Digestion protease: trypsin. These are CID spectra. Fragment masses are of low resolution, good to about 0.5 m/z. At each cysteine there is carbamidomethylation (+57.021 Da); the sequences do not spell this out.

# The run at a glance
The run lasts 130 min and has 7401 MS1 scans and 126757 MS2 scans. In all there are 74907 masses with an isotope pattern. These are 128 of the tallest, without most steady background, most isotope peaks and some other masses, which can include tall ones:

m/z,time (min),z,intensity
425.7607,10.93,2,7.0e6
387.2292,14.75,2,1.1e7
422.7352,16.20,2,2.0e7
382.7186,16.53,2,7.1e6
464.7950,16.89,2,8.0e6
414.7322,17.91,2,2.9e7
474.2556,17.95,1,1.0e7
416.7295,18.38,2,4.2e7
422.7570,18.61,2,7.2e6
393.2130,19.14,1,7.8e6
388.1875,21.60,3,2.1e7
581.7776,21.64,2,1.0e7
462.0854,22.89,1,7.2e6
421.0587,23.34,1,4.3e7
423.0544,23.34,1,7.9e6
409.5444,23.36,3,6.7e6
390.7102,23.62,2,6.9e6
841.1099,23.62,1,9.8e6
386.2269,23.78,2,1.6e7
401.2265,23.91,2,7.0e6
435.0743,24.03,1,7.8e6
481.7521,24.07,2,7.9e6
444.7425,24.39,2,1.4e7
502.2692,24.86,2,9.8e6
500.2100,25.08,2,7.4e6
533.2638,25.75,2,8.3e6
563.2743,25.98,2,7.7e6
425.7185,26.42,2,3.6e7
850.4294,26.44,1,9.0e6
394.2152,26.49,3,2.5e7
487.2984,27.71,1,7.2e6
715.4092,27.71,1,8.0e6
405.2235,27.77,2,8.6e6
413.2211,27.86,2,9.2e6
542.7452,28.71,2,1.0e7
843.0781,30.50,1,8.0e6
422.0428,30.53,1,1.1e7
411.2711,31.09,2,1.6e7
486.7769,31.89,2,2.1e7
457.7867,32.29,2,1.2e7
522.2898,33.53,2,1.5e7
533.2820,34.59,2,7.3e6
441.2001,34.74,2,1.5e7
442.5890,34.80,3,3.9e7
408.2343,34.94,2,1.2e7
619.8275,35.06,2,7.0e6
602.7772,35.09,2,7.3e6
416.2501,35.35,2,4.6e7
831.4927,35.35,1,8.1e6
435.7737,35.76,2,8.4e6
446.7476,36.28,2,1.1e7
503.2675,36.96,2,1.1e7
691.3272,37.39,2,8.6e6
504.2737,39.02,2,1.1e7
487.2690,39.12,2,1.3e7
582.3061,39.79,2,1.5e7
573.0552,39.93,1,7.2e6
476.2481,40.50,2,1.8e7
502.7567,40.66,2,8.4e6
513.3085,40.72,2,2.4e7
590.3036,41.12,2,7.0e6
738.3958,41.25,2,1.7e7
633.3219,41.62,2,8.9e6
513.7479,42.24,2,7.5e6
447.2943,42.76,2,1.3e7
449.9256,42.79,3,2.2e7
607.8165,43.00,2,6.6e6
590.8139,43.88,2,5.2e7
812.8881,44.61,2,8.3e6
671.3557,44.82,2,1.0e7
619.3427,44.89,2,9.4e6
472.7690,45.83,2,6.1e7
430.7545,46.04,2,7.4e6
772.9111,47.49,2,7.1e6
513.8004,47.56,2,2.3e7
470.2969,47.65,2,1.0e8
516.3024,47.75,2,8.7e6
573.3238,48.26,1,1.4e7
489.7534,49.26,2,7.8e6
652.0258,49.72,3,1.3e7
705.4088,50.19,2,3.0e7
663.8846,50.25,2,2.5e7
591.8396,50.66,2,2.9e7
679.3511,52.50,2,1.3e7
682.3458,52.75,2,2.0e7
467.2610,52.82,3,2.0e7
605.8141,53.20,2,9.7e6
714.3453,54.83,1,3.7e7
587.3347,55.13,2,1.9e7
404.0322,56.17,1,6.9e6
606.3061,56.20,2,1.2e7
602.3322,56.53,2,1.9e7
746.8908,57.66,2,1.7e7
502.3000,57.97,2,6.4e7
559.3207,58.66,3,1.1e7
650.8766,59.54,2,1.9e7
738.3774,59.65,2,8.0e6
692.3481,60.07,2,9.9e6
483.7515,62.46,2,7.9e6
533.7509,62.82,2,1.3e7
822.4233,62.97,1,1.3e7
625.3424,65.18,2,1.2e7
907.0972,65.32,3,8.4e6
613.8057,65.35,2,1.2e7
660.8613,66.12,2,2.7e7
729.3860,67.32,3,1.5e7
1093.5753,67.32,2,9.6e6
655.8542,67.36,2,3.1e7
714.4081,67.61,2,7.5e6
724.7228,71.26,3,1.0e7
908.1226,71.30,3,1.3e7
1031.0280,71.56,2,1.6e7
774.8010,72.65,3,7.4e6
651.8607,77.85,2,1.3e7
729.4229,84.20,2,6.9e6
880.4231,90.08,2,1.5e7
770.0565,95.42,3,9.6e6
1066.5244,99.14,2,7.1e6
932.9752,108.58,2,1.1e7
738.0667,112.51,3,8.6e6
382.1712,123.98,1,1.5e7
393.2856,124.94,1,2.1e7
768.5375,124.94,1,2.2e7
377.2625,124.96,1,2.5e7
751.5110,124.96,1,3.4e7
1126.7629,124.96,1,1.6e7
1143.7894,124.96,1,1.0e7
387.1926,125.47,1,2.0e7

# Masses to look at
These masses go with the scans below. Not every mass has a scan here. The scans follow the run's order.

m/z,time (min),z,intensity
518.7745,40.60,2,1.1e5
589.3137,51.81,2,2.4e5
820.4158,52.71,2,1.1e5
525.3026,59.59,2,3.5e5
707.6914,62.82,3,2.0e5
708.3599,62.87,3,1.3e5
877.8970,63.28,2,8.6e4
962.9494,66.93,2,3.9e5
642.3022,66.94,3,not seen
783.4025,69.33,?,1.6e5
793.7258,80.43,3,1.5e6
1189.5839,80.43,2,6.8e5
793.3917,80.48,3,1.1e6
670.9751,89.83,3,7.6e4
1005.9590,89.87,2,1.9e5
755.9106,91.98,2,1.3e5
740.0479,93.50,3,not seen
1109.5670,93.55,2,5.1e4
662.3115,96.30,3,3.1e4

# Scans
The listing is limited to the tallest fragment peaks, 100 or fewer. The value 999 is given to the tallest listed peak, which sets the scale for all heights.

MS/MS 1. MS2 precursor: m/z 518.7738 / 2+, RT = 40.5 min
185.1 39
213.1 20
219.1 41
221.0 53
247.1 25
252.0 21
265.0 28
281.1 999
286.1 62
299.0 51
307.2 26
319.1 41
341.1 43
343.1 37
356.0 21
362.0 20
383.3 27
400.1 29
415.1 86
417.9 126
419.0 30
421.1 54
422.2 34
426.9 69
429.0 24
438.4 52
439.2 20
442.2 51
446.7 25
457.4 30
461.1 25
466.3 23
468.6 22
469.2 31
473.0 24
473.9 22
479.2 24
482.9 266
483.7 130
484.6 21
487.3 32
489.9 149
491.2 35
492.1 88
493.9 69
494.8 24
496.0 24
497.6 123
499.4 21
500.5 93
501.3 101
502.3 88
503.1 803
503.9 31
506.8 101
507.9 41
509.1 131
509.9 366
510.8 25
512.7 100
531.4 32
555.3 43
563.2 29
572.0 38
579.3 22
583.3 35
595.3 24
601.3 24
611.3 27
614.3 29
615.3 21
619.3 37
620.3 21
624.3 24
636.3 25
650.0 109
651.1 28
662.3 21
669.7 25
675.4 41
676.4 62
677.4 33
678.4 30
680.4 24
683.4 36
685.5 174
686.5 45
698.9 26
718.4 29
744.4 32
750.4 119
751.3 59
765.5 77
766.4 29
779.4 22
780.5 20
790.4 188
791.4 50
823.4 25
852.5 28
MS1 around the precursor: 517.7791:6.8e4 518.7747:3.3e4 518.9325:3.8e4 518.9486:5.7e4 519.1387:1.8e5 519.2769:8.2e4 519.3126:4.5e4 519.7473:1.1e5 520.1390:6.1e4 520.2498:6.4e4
Interpreted peaks:
m/z 219.1: a2
m/z 247.1: b2
m/z 319.1: y3
m/z 362.0: b3
m/z 509.9: p-18^2+
m/z 531.4: y5
m/z 619.3: b6
m/z 675.4: y7
m/z 718.4: b7
m/z 790.4: y8
m/z 791.4: y8 iso1
Possible sequences:
- VFDGSLVGSR	75%

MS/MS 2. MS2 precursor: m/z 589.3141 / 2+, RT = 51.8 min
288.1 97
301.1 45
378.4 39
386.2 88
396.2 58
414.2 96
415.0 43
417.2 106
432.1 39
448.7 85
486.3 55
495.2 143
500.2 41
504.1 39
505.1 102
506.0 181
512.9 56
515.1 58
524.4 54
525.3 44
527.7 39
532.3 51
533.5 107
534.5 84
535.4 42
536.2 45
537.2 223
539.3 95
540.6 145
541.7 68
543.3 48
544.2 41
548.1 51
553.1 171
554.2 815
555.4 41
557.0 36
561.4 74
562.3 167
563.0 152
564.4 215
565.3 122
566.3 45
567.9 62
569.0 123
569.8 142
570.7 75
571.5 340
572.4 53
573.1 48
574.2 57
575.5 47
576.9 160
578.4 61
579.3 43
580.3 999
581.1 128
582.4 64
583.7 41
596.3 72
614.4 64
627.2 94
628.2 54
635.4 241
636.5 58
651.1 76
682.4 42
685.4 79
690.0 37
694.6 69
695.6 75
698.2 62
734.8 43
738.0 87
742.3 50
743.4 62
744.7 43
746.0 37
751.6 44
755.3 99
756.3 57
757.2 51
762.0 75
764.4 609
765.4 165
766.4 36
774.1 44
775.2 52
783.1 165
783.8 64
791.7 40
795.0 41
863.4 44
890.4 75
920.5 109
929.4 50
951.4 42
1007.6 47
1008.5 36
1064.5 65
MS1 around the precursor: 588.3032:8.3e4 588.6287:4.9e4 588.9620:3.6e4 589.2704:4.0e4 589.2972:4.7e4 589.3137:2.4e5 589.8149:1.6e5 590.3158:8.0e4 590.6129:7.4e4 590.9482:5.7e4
Interpreted peaks:
m/z 288.1: y2
m/z 414.2: b5
m/z 417.2: y3
m/z 543.3: b6
m/z 564.4: y4
m/z 580.3: p-18^2+
m/z 614.4: b7
m/z 635.4: y5
m/z 636.5: y5 iso1
m/z 764.4: y6
m/z 765.4: y6 iso1
m/z 863.4: y7
m/z 890.4: b9
m/z 920.5: y8
m/z 1007.6: y9
m/z 1008.5: y9 iso1
Possible sequences:
- IGSGVEAFEIR	99%

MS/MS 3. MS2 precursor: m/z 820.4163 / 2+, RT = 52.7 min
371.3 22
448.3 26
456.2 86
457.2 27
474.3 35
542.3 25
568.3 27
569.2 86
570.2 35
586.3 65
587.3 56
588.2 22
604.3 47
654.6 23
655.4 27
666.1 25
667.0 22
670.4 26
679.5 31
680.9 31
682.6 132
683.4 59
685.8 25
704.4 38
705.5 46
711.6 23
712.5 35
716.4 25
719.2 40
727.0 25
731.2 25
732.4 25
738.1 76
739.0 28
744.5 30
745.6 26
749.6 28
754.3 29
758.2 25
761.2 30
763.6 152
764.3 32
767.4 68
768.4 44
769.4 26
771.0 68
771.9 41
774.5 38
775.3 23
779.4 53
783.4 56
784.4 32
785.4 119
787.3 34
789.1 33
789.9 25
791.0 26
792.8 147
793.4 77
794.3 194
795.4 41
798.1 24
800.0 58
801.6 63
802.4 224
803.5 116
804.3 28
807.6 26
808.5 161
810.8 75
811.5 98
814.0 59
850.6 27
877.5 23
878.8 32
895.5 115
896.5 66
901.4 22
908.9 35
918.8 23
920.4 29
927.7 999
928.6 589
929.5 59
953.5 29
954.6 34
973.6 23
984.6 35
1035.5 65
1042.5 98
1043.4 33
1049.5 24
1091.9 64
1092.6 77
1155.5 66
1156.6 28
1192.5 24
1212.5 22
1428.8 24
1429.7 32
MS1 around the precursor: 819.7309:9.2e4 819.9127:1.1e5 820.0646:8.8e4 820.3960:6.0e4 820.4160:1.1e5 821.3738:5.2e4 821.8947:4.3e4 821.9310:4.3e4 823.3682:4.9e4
Interpreted peaks:
m/z 448.3: y4
m/z 456.2: a5
m/z 569.2: a6 or y11-18^2+
m/z 716.4: a7
m/z 744.5: b7
m/z 763.6: y15^2+
m/z 794.3: y8
m/z 795.4: y8 iso1
m/z 895.5: y9
m/z 896.5: y9 iso1
m/z 1042.5: y10
m/z 1043.4: y10 iso1
m/z 1155.5: y11
m/z 1156.6: y11 iso1
m/z 1428.8: y14
Possible sequences:
- LPSGELFTGSSDSTIK as its M+1 isotope	70%

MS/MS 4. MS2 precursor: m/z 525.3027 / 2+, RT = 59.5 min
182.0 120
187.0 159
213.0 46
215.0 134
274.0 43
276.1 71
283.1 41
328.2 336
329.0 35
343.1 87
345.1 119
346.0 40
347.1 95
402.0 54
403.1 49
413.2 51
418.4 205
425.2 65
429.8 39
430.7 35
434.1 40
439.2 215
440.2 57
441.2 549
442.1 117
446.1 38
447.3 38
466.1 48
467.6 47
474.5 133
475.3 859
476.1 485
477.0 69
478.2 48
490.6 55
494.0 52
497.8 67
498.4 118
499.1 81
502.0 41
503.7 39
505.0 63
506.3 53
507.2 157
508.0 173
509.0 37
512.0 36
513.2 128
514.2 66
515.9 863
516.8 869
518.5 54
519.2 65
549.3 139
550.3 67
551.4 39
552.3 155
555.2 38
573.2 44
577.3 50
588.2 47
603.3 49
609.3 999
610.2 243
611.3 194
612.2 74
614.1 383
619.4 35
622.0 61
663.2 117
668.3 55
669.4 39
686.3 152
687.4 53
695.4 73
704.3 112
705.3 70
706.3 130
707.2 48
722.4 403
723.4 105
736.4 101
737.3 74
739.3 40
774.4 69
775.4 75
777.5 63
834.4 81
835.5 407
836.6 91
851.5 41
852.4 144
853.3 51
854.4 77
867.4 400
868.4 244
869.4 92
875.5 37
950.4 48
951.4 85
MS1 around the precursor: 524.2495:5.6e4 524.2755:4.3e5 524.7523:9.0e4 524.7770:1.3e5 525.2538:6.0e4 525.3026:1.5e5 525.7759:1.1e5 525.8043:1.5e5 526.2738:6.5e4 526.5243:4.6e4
Interpreted peaks:
m/z 187.0: a2
m/z 215.0: b2
m/z 276.1: y2
m/z 328.2: b3
m/z 418.4: y7^2+
m/z 439.2: y3
m/z 440.2: y3 iso1
m/z 441.2: b4
m/z 442.1: b4 iso1
m/z 498.4: b5
m/z 516.8: p-18^2+
m/z 552.3: y4
m/z 609.3: y5
m/z 610.2: y5 iso1
m/z 722.4: y6
m/z 723.4: y6 iso1
m/z 774.4: b7
m/z 835.5: y7
m/z 836.6: y7 iso1
m/z 875.5: b8
Possible sequences:
- DVLIGLYTR	99%

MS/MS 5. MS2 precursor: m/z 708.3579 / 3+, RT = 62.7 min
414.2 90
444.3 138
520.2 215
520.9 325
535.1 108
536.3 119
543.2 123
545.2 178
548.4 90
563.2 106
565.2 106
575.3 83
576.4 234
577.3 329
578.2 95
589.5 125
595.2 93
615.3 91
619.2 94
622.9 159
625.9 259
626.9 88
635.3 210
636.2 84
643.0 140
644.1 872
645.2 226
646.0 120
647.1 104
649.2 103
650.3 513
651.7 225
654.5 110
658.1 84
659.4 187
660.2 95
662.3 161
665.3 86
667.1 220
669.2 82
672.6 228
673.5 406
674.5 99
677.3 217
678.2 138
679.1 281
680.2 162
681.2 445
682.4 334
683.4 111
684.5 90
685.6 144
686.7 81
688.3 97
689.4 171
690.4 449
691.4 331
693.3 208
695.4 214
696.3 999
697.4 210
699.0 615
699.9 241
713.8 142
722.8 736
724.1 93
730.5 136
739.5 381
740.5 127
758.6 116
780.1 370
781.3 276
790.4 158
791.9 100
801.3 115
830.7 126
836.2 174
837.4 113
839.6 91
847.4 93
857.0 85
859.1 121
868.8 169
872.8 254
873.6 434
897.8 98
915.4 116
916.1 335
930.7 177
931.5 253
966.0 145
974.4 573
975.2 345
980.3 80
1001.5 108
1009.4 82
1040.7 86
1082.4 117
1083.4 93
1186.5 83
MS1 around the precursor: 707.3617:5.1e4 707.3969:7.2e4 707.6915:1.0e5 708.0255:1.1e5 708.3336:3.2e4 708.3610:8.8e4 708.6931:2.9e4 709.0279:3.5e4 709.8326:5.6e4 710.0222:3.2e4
Interpreted peaks:
m/z 444.3: y4
m/z 520.9: y10^2+ or y15^3+
m/z 543.2: y5
m/z 545.2: b5-18
m/z 563.2: b5
m/z 577.3: y11^2+
m/z 625.9: b12^2+
m/z 644.1: y6 or y18-18^3+
m/z 722.8: y14^2+
m/z 790.4: b15^2+
m/z 873.6: y16^2+
m/z 974.4: y18^2+
m/z 1040.7: y10
m/z 1082.4: b10
m/z 1083.4: b10 iso1
Possible sequences:
- SSSDWDPHGLPAN[Deamidated]ITVPLSK as its M+1 isotope	85%

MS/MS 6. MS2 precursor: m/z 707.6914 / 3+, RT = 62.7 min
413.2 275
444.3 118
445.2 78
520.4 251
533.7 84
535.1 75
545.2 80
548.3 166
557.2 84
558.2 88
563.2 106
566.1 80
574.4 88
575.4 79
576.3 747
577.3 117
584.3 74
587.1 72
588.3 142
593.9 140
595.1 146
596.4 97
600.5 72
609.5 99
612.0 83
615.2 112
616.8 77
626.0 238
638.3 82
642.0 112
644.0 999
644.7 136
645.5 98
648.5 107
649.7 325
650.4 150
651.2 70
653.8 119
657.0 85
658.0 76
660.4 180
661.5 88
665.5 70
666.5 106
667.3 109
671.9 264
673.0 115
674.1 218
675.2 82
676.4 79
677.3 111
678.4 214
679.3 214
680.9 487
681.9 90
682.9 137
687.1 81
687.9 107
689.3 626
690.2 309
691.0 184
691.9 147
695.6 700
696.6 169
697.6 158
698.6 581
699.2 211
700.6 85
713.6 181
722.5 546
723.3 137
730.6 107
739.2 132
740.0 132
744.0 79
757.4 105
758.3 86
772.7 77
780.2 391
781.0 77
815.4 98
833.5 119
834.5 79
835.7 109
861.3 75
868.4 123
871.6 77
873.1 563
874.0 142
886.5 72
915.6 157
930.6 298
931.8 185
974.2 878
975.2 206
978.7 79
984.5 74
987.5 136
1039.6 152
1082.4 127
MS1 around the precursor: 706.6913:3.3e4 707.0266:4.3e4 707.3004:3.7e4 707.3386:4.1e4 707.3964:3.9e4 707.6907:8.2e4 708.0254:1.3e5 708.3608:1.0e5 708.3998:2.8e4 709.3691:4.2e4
Interpreted peaks:
m/z 444.3: y4
m/z 520.4: y10^2+ or y15^3+
m/z 545.2: b5-18
m/z 563.2: b5
m/z 616.8: b12-18^2+
m/z 626.0: b12^2+
m/z 649.7: y18^3+
m/z 682.9: b13^2+
m/z 722.5: y14^2+
m/z 757.4: y7
m/z 780.2: y15^2+
m/z 871.6: y8
m/z 873.1: y16^2+
m/z 930.6: y17^2+
m/z 974.2: y18^2+
m/z 1039.6: y10
m/z 1082.4: b10
Possible sequences:
- SSSDWDPHGLPANITVPLSK	99%

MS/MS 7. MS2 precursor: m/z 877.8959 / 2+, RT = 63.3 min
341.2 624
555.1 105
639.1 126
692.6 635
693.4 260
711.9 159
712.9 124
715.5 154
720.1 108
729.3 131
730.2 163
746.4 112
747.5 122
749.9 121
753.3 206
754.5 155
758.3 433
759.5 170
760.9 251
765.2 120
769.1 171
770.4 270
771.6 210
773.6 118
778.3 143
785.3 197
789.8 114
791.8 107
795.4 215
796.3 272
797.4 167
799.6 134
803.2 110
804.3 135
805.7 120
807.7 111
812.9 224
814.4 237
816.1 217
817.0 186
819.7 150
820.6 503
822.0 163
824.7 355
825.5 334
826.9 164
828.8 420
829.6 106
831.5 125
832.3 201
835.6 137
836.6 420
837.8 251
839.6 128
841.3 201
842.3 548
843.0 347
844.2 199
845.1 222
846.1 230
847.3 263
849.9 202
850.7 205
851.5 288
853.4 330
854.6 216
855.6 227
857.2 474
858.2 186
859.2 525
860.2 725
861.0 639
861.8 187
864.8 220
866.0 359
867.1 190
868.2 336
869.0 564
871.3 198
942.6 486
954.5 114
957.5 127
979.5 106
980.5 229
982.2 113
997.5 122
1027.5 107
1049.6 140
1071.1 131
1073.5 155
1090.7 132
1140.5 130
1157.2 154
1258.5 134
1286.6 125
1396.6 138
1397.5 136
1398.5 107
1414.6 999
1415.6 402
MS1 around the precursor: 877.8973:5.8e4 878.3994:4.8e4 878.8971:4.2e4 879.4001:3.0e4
Interpreted peaks:
m/z 341.2: y3
m/z 758.3: y6
m/z 760.9: y13^2+
m/z 796.3: b7-17
m/z 797.4: b7-17 iso1
m/z 869.0: p-18^2+
m/z 871.3: y7
m/z 942.6: y8
m/z 979.5: b9-18
m/z 980.5: b9-17
m/z 997.5: b9
m/z 1073.5: y9
m/z 1140.5: b10-17
m/z 1258.5: y11
m/z 1286.6: b11
m/z 1396.6: b12-18
m/z 1414.6: b12
m/z 1415.6: b12 iso1
Possible sequences:
- SFFDANMALCEQPPK	99%

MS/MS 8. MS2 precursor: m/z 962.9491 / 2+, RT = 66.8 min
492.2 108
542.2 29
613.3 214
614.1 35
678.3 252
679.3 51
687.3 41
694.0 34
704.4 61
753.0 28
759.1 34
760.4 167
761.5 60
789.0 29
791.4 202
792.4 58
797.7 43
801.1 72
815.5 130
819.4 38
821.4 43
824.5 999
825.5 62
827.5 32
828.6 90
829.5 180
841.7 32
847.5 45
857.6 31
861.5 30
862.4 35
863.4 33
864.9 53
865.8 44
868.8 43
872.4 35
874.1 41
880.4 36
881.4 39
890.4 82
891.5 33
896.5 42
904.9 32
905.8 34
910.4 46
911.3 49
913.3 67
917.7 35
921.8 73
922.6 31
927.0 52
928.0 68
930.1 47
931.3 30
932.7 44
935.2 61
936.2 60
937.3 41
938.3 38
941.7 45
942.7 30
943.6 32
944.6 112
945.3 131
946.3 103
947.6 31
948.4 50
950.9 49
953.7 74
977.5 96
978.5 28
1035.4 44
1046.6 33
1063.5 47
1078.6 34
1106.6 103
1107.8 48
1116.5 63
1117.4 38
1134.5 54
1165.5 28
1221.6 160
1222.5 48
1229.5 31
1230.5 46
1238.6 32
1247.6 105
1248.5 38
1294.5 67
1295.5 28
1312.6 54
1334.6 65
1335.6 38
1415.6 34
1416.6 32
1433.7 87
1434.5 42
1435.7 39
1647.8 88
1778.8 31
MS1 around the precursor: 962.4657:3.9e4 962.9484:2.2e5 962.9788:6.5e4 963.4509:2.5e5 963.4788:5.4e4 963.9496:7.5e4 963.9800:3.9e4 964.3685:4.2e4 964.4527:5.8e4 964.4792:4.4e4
Interpreted peaks:
m/z 492.2: y4
m/z 678.3: y5
m/z 679.3: y5 iso1
m/z 687.3: b6-17
m/z 704.4: b6
m/z 791.4: y6
m/z 792.4: y6 iso1
m/z 815.5: y14-18^2+
m/z 819.4: b7
m/z 824.5: y14^2+
m/z 881.4: y15^2+
m/z 890.4: y7
m/z 891.5: y7 iso1
m/z 948.4: b8
m/z 977.5: y8
m/z 978.5: y8 iso1
m/z 1035.4: b9
m/z 1106.6: y9
m/z 1116.5: b10-18
m/z 1134.5: b10
m/z 1221.6: y10
m/z 1222.5: y10 iso1
m/z 1229.5: b11-18
m/z 1230.5: b11-17
m/z 1247.6: b11
m/z 1248.5: b11 iso1
m/z 1334.6: y11
m/z 1335.6: y11 iso1
m/z 1415.6: b12-18
m/z 1433.7: b12
m/z 1434.5: b12 iso1
m/z 1647.8: y14
Possible sequences:
- YNPDTLDESVLWTESR	99%

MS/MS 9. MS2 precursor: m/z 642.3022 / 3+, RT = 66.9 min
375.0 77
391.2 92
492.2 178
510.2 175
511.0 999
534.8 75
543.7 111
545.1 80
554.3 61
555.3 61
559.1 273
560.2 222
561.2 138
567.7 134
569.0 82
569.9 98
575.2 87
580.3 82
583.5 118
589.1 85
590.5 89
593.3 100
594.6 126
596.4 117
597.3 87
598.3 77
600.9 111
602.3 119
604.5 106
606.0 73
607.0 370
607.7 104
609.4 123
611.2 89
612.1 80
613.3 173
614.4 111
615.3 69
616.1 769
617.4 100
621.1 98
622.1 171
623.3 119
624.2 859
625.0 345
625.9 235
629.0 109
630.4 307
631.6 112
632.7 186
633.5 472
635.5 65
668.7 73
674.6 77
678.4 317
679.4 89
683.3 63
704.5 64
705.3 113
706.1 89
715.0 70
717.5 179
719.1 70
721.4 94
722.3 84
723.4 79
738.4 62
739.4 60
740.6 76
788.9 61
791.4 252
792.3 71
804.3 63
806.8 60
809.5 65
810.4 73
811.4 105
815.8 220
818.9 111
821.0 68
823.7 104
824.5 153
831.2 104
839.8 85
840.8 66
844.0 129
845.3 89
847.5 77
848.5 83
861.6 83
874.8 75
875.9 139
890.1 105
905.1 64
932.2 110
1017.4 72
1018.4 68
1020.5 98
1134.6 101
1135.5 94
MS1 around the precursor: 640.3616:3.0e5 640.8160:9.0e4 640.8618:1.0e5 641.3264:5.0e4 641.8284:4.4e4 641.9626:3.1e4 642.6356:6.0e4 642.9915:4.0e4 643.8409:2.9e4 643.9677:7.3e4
The same neutral mass as scan 8, at another charge and at about the same time. Recurring here: that scan's b6, b10, y4, y5, y6 and y14^2+.
Interpreted peaks:
m/z 375.0: b3
m/z 391.2: y3
m/z 492.2: y4
m/z 567.7: b10^2+
m/z 624.2: b11^2+
m/z 678.4: y5
m/z 679.4: y5 iso1
m/z 704.5: b6
m/z 717.5: b12^2+
m/z 791.4: y6
m/z 792.3: y6 iso1
m/z 824.5: y14^2+
m/z 875.9: b15^2+
m/z 1017.4: b9-18
m/z 1134.6: b10
Possible sequences:
- YNPDTLDESVLWTESR	90%

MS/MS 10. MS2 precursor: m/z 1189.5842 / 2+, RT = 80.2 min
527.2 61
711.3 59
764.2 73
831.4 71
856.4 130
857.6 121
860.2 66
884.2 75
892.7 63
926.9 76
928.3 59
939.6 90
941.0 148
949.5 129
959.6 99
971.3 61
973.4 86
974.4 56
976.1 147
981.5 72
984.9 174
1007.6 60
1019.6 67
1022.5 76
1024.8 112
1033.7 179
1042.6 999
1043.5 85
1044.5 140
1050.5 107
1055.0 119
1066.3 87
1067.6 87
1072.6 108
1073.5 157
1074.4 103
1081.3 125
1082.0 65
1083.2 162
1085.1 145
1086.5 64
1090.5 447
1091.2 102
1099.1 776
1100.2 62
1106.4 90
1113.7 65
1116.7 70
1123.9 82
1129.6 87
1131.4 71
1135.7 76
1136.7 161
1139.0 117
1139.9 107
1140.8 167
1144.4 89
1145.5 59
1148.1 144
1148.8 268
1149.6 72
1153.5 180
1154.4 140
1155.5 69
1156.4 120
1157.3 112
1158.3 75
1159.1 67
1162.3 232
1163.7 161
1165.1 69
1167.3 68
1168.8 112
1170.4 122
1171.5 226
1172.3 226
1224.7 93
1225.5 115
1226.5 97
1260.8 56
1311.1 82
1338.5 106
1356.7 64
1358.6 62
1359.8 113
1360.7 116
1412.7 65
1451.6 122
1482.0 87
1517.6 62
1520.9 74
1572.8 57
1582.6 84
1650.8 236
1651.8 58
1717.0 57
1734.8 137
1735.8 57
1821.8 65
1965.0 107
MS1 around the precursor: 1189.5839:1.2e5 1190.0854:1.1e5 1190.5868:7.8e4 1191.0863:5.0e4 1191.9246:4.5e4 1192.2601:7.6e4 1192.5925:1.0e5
Interpreted peaks:
m/z 711.3: b8-17
m/z 856.4: b10
m/z 949.5: b20^2+
m/z 1022.5: b12-18
m/z 1042.6: b22^2+
m/z 1066.3: y9-17
m/z 1083.2: y9
m/z 1090.5: b23-18^2+ or b23-17^2+
m/z 1099.1: b23^2+
m/z 1135.7: b13-18
m/z 1153.5: b13
m/z 1224.7: b14
m/z 1225.5: y11
m/z 1226.5: y11 iso1
m/z 1338.5: y12
m/z 1451.6: y13
m/z 1650.8: y16
m/z 1651.8: y16 iso1
m/z 1717.0: b19-18
m/z 1734.8: b19
m/z 1735.8: b19 iso1
m/z 1965.0: y20
Possible sequences:
- LANDGSGIGAALLAASHSQYADIY	99%

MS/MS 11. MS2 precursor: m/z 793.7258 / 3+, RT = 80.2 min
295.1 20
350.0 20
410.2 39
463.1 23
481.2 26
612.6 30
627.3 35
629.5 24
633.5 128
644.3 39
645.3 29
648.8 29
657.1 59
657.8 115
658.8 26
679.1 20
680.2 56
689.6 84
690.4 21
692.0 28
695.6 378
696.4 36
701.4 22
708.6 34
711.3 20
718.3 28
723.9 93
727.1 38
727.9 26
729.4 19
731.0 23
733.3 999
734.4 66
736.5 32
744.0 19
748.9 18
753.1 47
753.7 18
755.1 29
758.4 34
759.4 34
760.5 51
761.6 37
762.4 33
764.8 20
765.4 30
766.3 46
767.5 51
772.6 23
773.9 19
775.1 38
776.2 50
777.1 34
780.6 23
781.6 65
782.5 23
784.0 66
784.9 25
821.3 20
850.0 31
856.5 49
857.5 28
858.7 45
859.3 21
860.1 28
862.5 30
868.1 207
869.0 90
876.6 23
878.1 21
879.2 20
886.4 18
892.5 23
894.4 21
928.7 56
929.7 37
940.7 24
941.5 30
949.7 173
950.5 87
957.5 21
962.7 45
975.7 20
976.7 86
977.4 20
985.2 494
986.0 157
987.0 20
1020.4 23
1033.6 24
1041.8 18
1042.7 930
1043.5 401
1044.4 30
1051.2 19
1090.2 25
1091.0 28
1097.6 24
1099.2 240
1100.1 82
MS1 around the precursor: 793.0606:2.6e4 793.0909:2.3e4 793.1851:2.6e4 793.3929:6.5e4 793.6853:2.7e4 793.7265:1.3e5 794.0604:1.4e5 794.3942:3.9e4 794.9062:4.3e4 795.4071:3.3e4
Interpreted peaks:
m/z 410.2: y3
m/z 481.2: y4
m/z 644.3: y5
m/z 856.5: b10
m/z 857.5: b10 iso1
m/z 868.1: b19^2+
m/z 949.7: b20^2+
m/z 985.2: b21^2+
m/z 1042.7: b22^2+
m/z 1099.2: b23^2+
Possible sequences:
- LANDGSGIGAALLAASHSQYADIY as its M+1 isotope	90%

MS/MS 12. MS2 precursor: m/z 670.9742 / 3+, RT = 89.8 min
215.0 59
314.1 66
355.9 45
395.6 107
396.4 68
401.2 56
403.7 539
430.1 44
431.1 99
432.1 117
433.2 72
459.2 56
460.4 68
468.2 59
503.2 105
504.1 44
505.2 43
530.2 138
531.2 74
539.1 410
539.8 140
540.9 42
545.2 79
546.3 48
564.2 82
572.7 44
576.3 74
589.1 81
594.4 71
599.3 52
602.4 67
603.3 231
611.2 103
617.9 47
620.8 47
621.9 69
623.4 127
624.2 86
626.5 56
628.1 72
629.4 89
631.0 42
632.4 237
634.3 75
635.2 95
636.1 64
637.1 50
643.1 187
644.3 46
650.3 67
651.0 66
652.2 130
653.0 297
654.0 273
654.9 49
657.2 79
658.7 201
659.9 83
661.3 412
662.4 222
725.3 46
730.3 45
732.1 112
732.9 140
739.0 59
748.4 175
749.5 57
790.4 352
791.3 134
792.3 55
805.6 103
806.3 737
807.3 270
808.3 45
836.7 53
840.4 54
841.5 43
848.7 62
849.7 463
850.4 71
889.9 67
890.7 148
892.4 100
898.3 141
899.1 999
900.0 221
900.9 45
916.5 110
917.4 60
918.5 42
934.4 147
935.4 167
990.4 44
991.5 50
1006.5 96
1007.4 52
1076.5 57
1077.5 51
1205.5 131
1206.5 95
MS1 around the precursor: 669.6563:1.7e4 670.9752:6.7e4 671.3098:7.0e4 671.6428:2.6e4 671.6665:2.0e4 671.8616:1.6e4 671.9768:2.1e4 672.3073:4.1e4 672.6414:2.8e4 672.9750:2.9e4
Interpreted peaks:
m/z 215.0: b2
m/z 314.1: b3
m/z 401.2: b4
m/z 403.7: y6^2+
m/z 503.2: b9^2+
m/z 539.1: b10^2+ or y9^2+
m/z 603.3: b11^2+
m/z 623.4: y10-18^2+
m/z 632.4: y10^2+
m/z 652.2: b12^2+
m/z 661.3: b6
m/z 662.4: b6 iso1
m/z 732.1: y12^2+
m/z 748.4: b7
m/z 749.5: b7 iso1
m/z 790.4: b14^2+
m/z 806.3: y6
m/z 807.3: y6 iso1
m/z 849.7: y14^2+
m/z 899.1: y15^2+
m/z 916.5: b8-18
m/z 934.4: b8
m/z 935.4: y7
m/z 1006.5: y8
m/z 1007.4: y8 iso1
m/z 1076.5: b10
m/z 1205.5: b11
m/z 1206.5: b11 iso1
Possible sequences:
- DVVSFLSWAAEPEM[Oxidation]EER	98%

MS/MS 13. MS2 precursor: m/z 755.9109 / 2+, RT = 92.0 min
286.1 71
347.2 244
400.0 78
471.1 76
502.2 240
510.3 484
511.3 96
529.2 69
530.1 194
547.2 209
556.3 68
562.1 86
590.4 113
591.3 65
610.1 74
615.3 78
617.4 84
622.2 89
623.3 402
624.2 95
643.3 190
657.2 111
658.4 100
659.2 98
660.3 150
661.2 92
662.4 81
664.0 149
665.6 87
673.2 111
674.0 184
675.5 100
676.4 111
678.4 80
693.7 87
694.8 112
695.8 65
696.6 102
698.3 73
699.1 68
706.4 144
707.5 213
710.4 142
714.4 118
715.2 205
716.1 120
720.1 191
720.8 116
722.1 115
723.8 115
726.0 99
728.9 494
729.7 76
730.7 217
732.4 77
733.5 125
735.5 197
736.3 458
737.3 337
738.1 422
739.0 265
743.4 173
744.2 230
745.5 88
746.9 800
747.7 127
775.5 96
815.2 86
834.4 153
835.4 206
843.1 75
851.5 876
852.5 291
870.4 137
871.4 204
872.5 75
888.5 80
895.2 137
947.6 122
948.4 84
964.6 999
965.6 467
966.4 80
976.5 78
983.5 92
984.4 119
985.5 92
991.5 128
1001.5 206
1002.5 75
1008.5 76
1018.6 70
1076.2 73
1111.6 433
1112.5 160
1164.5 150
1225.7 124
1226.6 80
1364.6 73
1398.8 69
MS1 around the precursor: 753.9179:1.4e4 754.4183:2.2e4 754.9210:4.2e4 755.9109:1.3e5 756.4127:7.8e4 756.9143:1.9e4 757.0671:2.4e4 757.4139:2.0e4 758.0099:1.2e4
Interpreted peaks:
m/z 286.1: b3
m/z 347.2: y3
m/z 400.0: b4
m/z 510.3: y4
m/z 511.3: y4 iso1
m/z 529.2: b5-18
m/z 530.1: b5-17
m/z 547.2: b5
m/z 556.3: y9^2+
m/z 623.3: y5
m/z 624.2: y5 iso1
m/z 643.3: b6-17
m/z 660.3: b6
m/z 736.3: y6
m/z 746.9: p-18^2+
m/z 775.5: b7
m/z 834.4: y7-17
m/z 851.5: y7
m/z 852.5: y7 iso1
m/z 870.4: b8-18
m/z 871.4: b8-17
m/z 872.5: b8-17 iso1
m/z 888.5: b8
m/z 964.6: y8
m/z 965.6: y8 iso1
m/z 983.5: b9-18
m/z 1001.5: b9
m/z 1002.5: b9 iso1
m/z 1111.6: y9
m/z 1112.5: y9 iso1
m/z 1164.5: b10
m/z 1225.7: y10
m/z 1226.6: y10 iso1
m/z 1364.6: b12
Possible sequences:
- LGDNFLDLLYSIK	99%

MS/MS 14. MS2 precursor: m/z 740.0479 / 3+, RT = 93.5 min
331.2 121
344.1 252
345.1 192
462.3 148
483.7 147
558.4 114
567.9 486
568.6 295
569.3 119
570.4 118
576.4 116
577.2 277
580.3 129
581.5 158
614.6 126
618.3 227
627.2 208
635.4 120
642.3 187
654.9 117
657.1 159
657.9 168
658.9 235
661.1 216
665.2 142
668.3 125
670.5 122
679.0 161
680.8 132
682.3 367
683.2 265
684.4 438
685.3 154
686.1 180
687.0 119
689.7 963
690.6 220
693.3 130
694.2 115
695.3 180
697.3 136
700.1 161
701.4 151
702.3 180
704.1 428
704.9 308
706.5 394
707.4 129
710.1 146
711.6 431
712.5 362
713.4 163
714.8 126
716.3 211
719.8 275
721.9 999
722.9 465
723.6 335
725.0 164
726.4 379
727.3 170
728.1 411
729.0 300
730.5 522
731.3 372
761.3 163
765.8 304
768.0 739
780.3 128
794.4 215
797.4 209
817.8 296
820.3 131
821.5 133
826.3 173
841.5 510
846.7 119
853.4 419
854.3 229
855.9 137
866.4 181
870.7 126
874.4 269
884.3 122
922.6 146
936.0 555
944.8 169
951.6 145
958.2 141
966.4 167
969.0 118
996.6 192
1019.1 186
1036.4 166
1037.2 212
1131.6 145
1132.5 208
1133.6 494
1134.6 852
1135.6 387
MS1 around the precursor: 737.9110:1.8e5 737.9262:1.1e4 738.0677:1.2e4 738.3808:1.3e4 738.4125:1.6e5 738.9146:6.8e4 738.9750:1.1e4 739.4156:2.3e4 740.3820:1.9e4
Interpreted peaks:
m/z 331.2: a3
m/z 462.3: y4
m/z 577.2: y5
m/z 684.4: b6
m/z 685.3: b6 iso1
m/z 706.5: y6
m/z 707.4: y6 iso1
m/z 711.6: y13^2+
m/z 768.0: y14^2+
m/z 797.4: b7
m/z 817.8: y15^2+
m/z 821.5: b15^2+
m/z 853.4: y7
m/z 854.3: y7 iso1
m/z 966.4: y8
Possible sequences:
- DQDLLVLPTDAALFEDPAFK	98%

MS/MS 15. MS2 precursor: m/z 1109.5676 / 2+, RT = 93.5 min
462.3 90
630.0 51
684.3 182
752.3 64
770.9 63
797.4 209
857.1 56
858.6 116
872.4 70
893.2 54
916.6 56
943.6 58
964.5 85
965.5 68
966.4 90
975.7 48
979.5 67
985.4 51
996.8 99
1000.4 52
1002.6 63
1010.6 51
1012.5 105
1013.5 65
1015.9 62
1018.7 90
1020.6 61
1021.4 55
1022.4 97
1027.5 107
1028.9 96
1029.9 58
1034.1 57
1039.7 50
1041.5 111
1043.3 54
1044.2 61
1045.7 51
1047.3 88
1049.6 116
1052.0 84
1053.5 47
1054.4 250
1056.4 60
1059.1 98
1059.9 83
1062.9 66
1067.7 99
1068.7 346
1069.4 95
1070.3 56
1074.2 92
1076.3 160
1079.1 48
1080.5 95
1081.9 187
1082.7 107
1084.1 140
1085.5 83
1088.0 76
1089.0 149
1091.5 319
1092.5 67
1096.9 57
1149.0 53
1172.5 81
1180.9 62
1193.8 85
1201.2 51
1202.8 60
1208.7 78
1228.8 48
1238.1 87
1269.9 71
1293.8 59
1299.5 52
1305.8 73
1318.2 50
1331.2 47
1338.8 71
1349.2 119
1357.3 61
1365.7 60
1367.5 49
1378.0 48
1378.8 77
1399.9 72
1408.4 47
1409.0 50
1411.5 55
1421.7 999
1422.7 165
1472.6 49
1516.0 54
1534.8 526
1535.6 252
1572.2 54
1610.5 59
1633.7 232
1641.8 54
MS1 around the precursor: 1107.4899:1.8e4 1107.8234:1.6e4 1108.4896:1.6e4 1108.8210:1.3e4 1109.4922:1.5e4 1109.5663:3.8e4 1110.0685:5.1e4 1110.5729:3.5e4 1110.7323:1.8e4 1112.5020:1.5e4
Same neutral mass as scan 14, at another charge and at about the same time. Shared peaks include scan 14's b6, b7, y4 and y8.
Interpreted peaks:
m/z 462.3: y4
m/z 684.3: b6
m/z 797.4: b7
m/z 966.4: y8
m/z 1020.6: y9-17
m/z 1052.0: y19^2+
m/z 1091.5: y10-17
m/z 1365.7: b13
m/z 1421.7: y13
m/z 1422.7: y13 iso1
m/z 1534.8: y14
m/z 1535.6: y14 iso1
m/z 1633.7: y15
m/z 1641.8: b15
Possible sequences:
- DQDLLVLPTDAALFEDPAFK	90%

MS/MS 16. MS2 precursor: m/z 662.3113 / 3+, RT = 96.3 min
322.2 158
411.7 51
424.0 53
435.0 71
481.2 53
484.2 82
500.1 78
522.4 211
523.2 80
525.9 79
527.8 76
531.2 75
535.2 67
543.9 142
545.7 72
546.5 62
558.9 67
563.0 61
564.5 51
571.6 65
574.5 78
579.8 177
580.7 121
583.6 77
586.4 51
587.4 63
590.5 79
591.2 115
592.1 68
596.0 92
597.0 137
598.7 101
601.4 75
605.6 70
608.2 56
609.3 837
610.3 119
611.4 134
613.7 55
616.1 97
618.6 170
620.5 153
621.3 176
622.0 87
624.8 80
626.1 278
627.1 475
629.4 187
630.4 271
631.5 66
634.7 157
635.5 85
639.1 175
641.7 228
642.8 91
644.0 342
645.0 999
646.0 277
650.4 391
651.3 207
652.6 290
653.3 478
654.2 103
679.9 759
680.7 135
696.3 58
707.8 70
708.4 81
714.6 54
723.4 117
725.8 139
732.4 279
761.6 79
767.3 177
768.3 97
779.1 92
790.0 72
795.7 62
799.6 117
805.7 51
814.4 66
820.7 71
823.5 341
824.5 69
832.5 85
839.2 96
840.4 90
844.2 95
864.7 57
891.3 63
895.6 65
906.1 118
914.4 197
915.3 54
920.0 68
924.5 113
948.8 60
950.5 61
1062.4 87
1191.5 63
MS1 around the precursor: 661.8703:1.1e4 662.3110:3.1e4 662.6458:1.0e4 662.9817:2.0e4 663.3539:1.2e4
Interpreted peaks:
m/z 322.2: y2
m/z 522.4: y4
m/z 523.2: y4 iso1
m/z 531.2: b9^2+
m/z 596.0: b10^2+
m/z 609.3: y5
m/z 610.3: y5 iso1
m/z 630.4: b11-18^2+
m/z 679.9: b12-18^2+
m/z 708.4: y6
m/z 723.4: b13-18^2+
m/z 732.4: b13^2+
m/z 767.3: b7
m/z 768.3: b7 iso1
m/z 823.5: b15-18^2+
m/z 832.5: b15^2+
m/z 906.1: b16^2+
m/z 914.4: b8
m/z 915.3: b8 iso1
m/z 924.5: y8
Possible sequences:
- [Acetyl]-MDGHVGQFFESVSSIFR	98%

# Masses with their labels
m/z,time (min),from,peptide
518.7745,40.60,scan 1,VFDGSLVGSR (uncertain)
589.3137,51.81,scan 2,IGSGVEAFEIR
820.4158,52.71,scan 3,LPSGELFTGSSDSTIK as its M+1 isotope (uncertain)
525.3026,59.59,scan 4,DVLIGLYTR
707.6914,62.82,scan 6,SSSDWDPHGLPANITVPLSK
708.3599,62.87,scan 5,SSSDWDPHGLPAN[Deamidated]ITVPLSK as its M+1 isotope
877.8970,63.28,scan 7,SFFDANMALCEQPPK
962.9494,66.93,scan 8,YNPDTLDESVLWTESR
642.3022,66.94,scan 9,YNPDTLDESVLWTESR
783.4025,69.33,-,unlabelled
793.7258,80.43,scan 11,LANDGSGIGAALLAASHSQYADIY as its M+1 isotope
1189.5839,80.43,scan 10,LANDGSGIGAALLAASHSQYADIY
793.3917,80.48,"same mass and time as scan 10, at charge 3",LANDGSGIGAALLAASHSQYADIY
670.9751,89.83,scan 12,DVVSFLSWAAEPEM[Oxidation]EER
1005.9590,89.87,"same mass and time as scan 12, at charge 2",DVVSFLSWAAEPEM[Oxidation]EER
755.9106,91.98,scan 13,LGDNFLDLLYSIK
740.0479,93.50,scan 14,DQDLLVLPTDAALFEDPAFK
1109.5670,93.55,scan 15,DQDLLVLPTDAALFEDPAFK
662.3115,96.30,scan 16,[Acetyl]-MDGHVGQFFESVSSIFR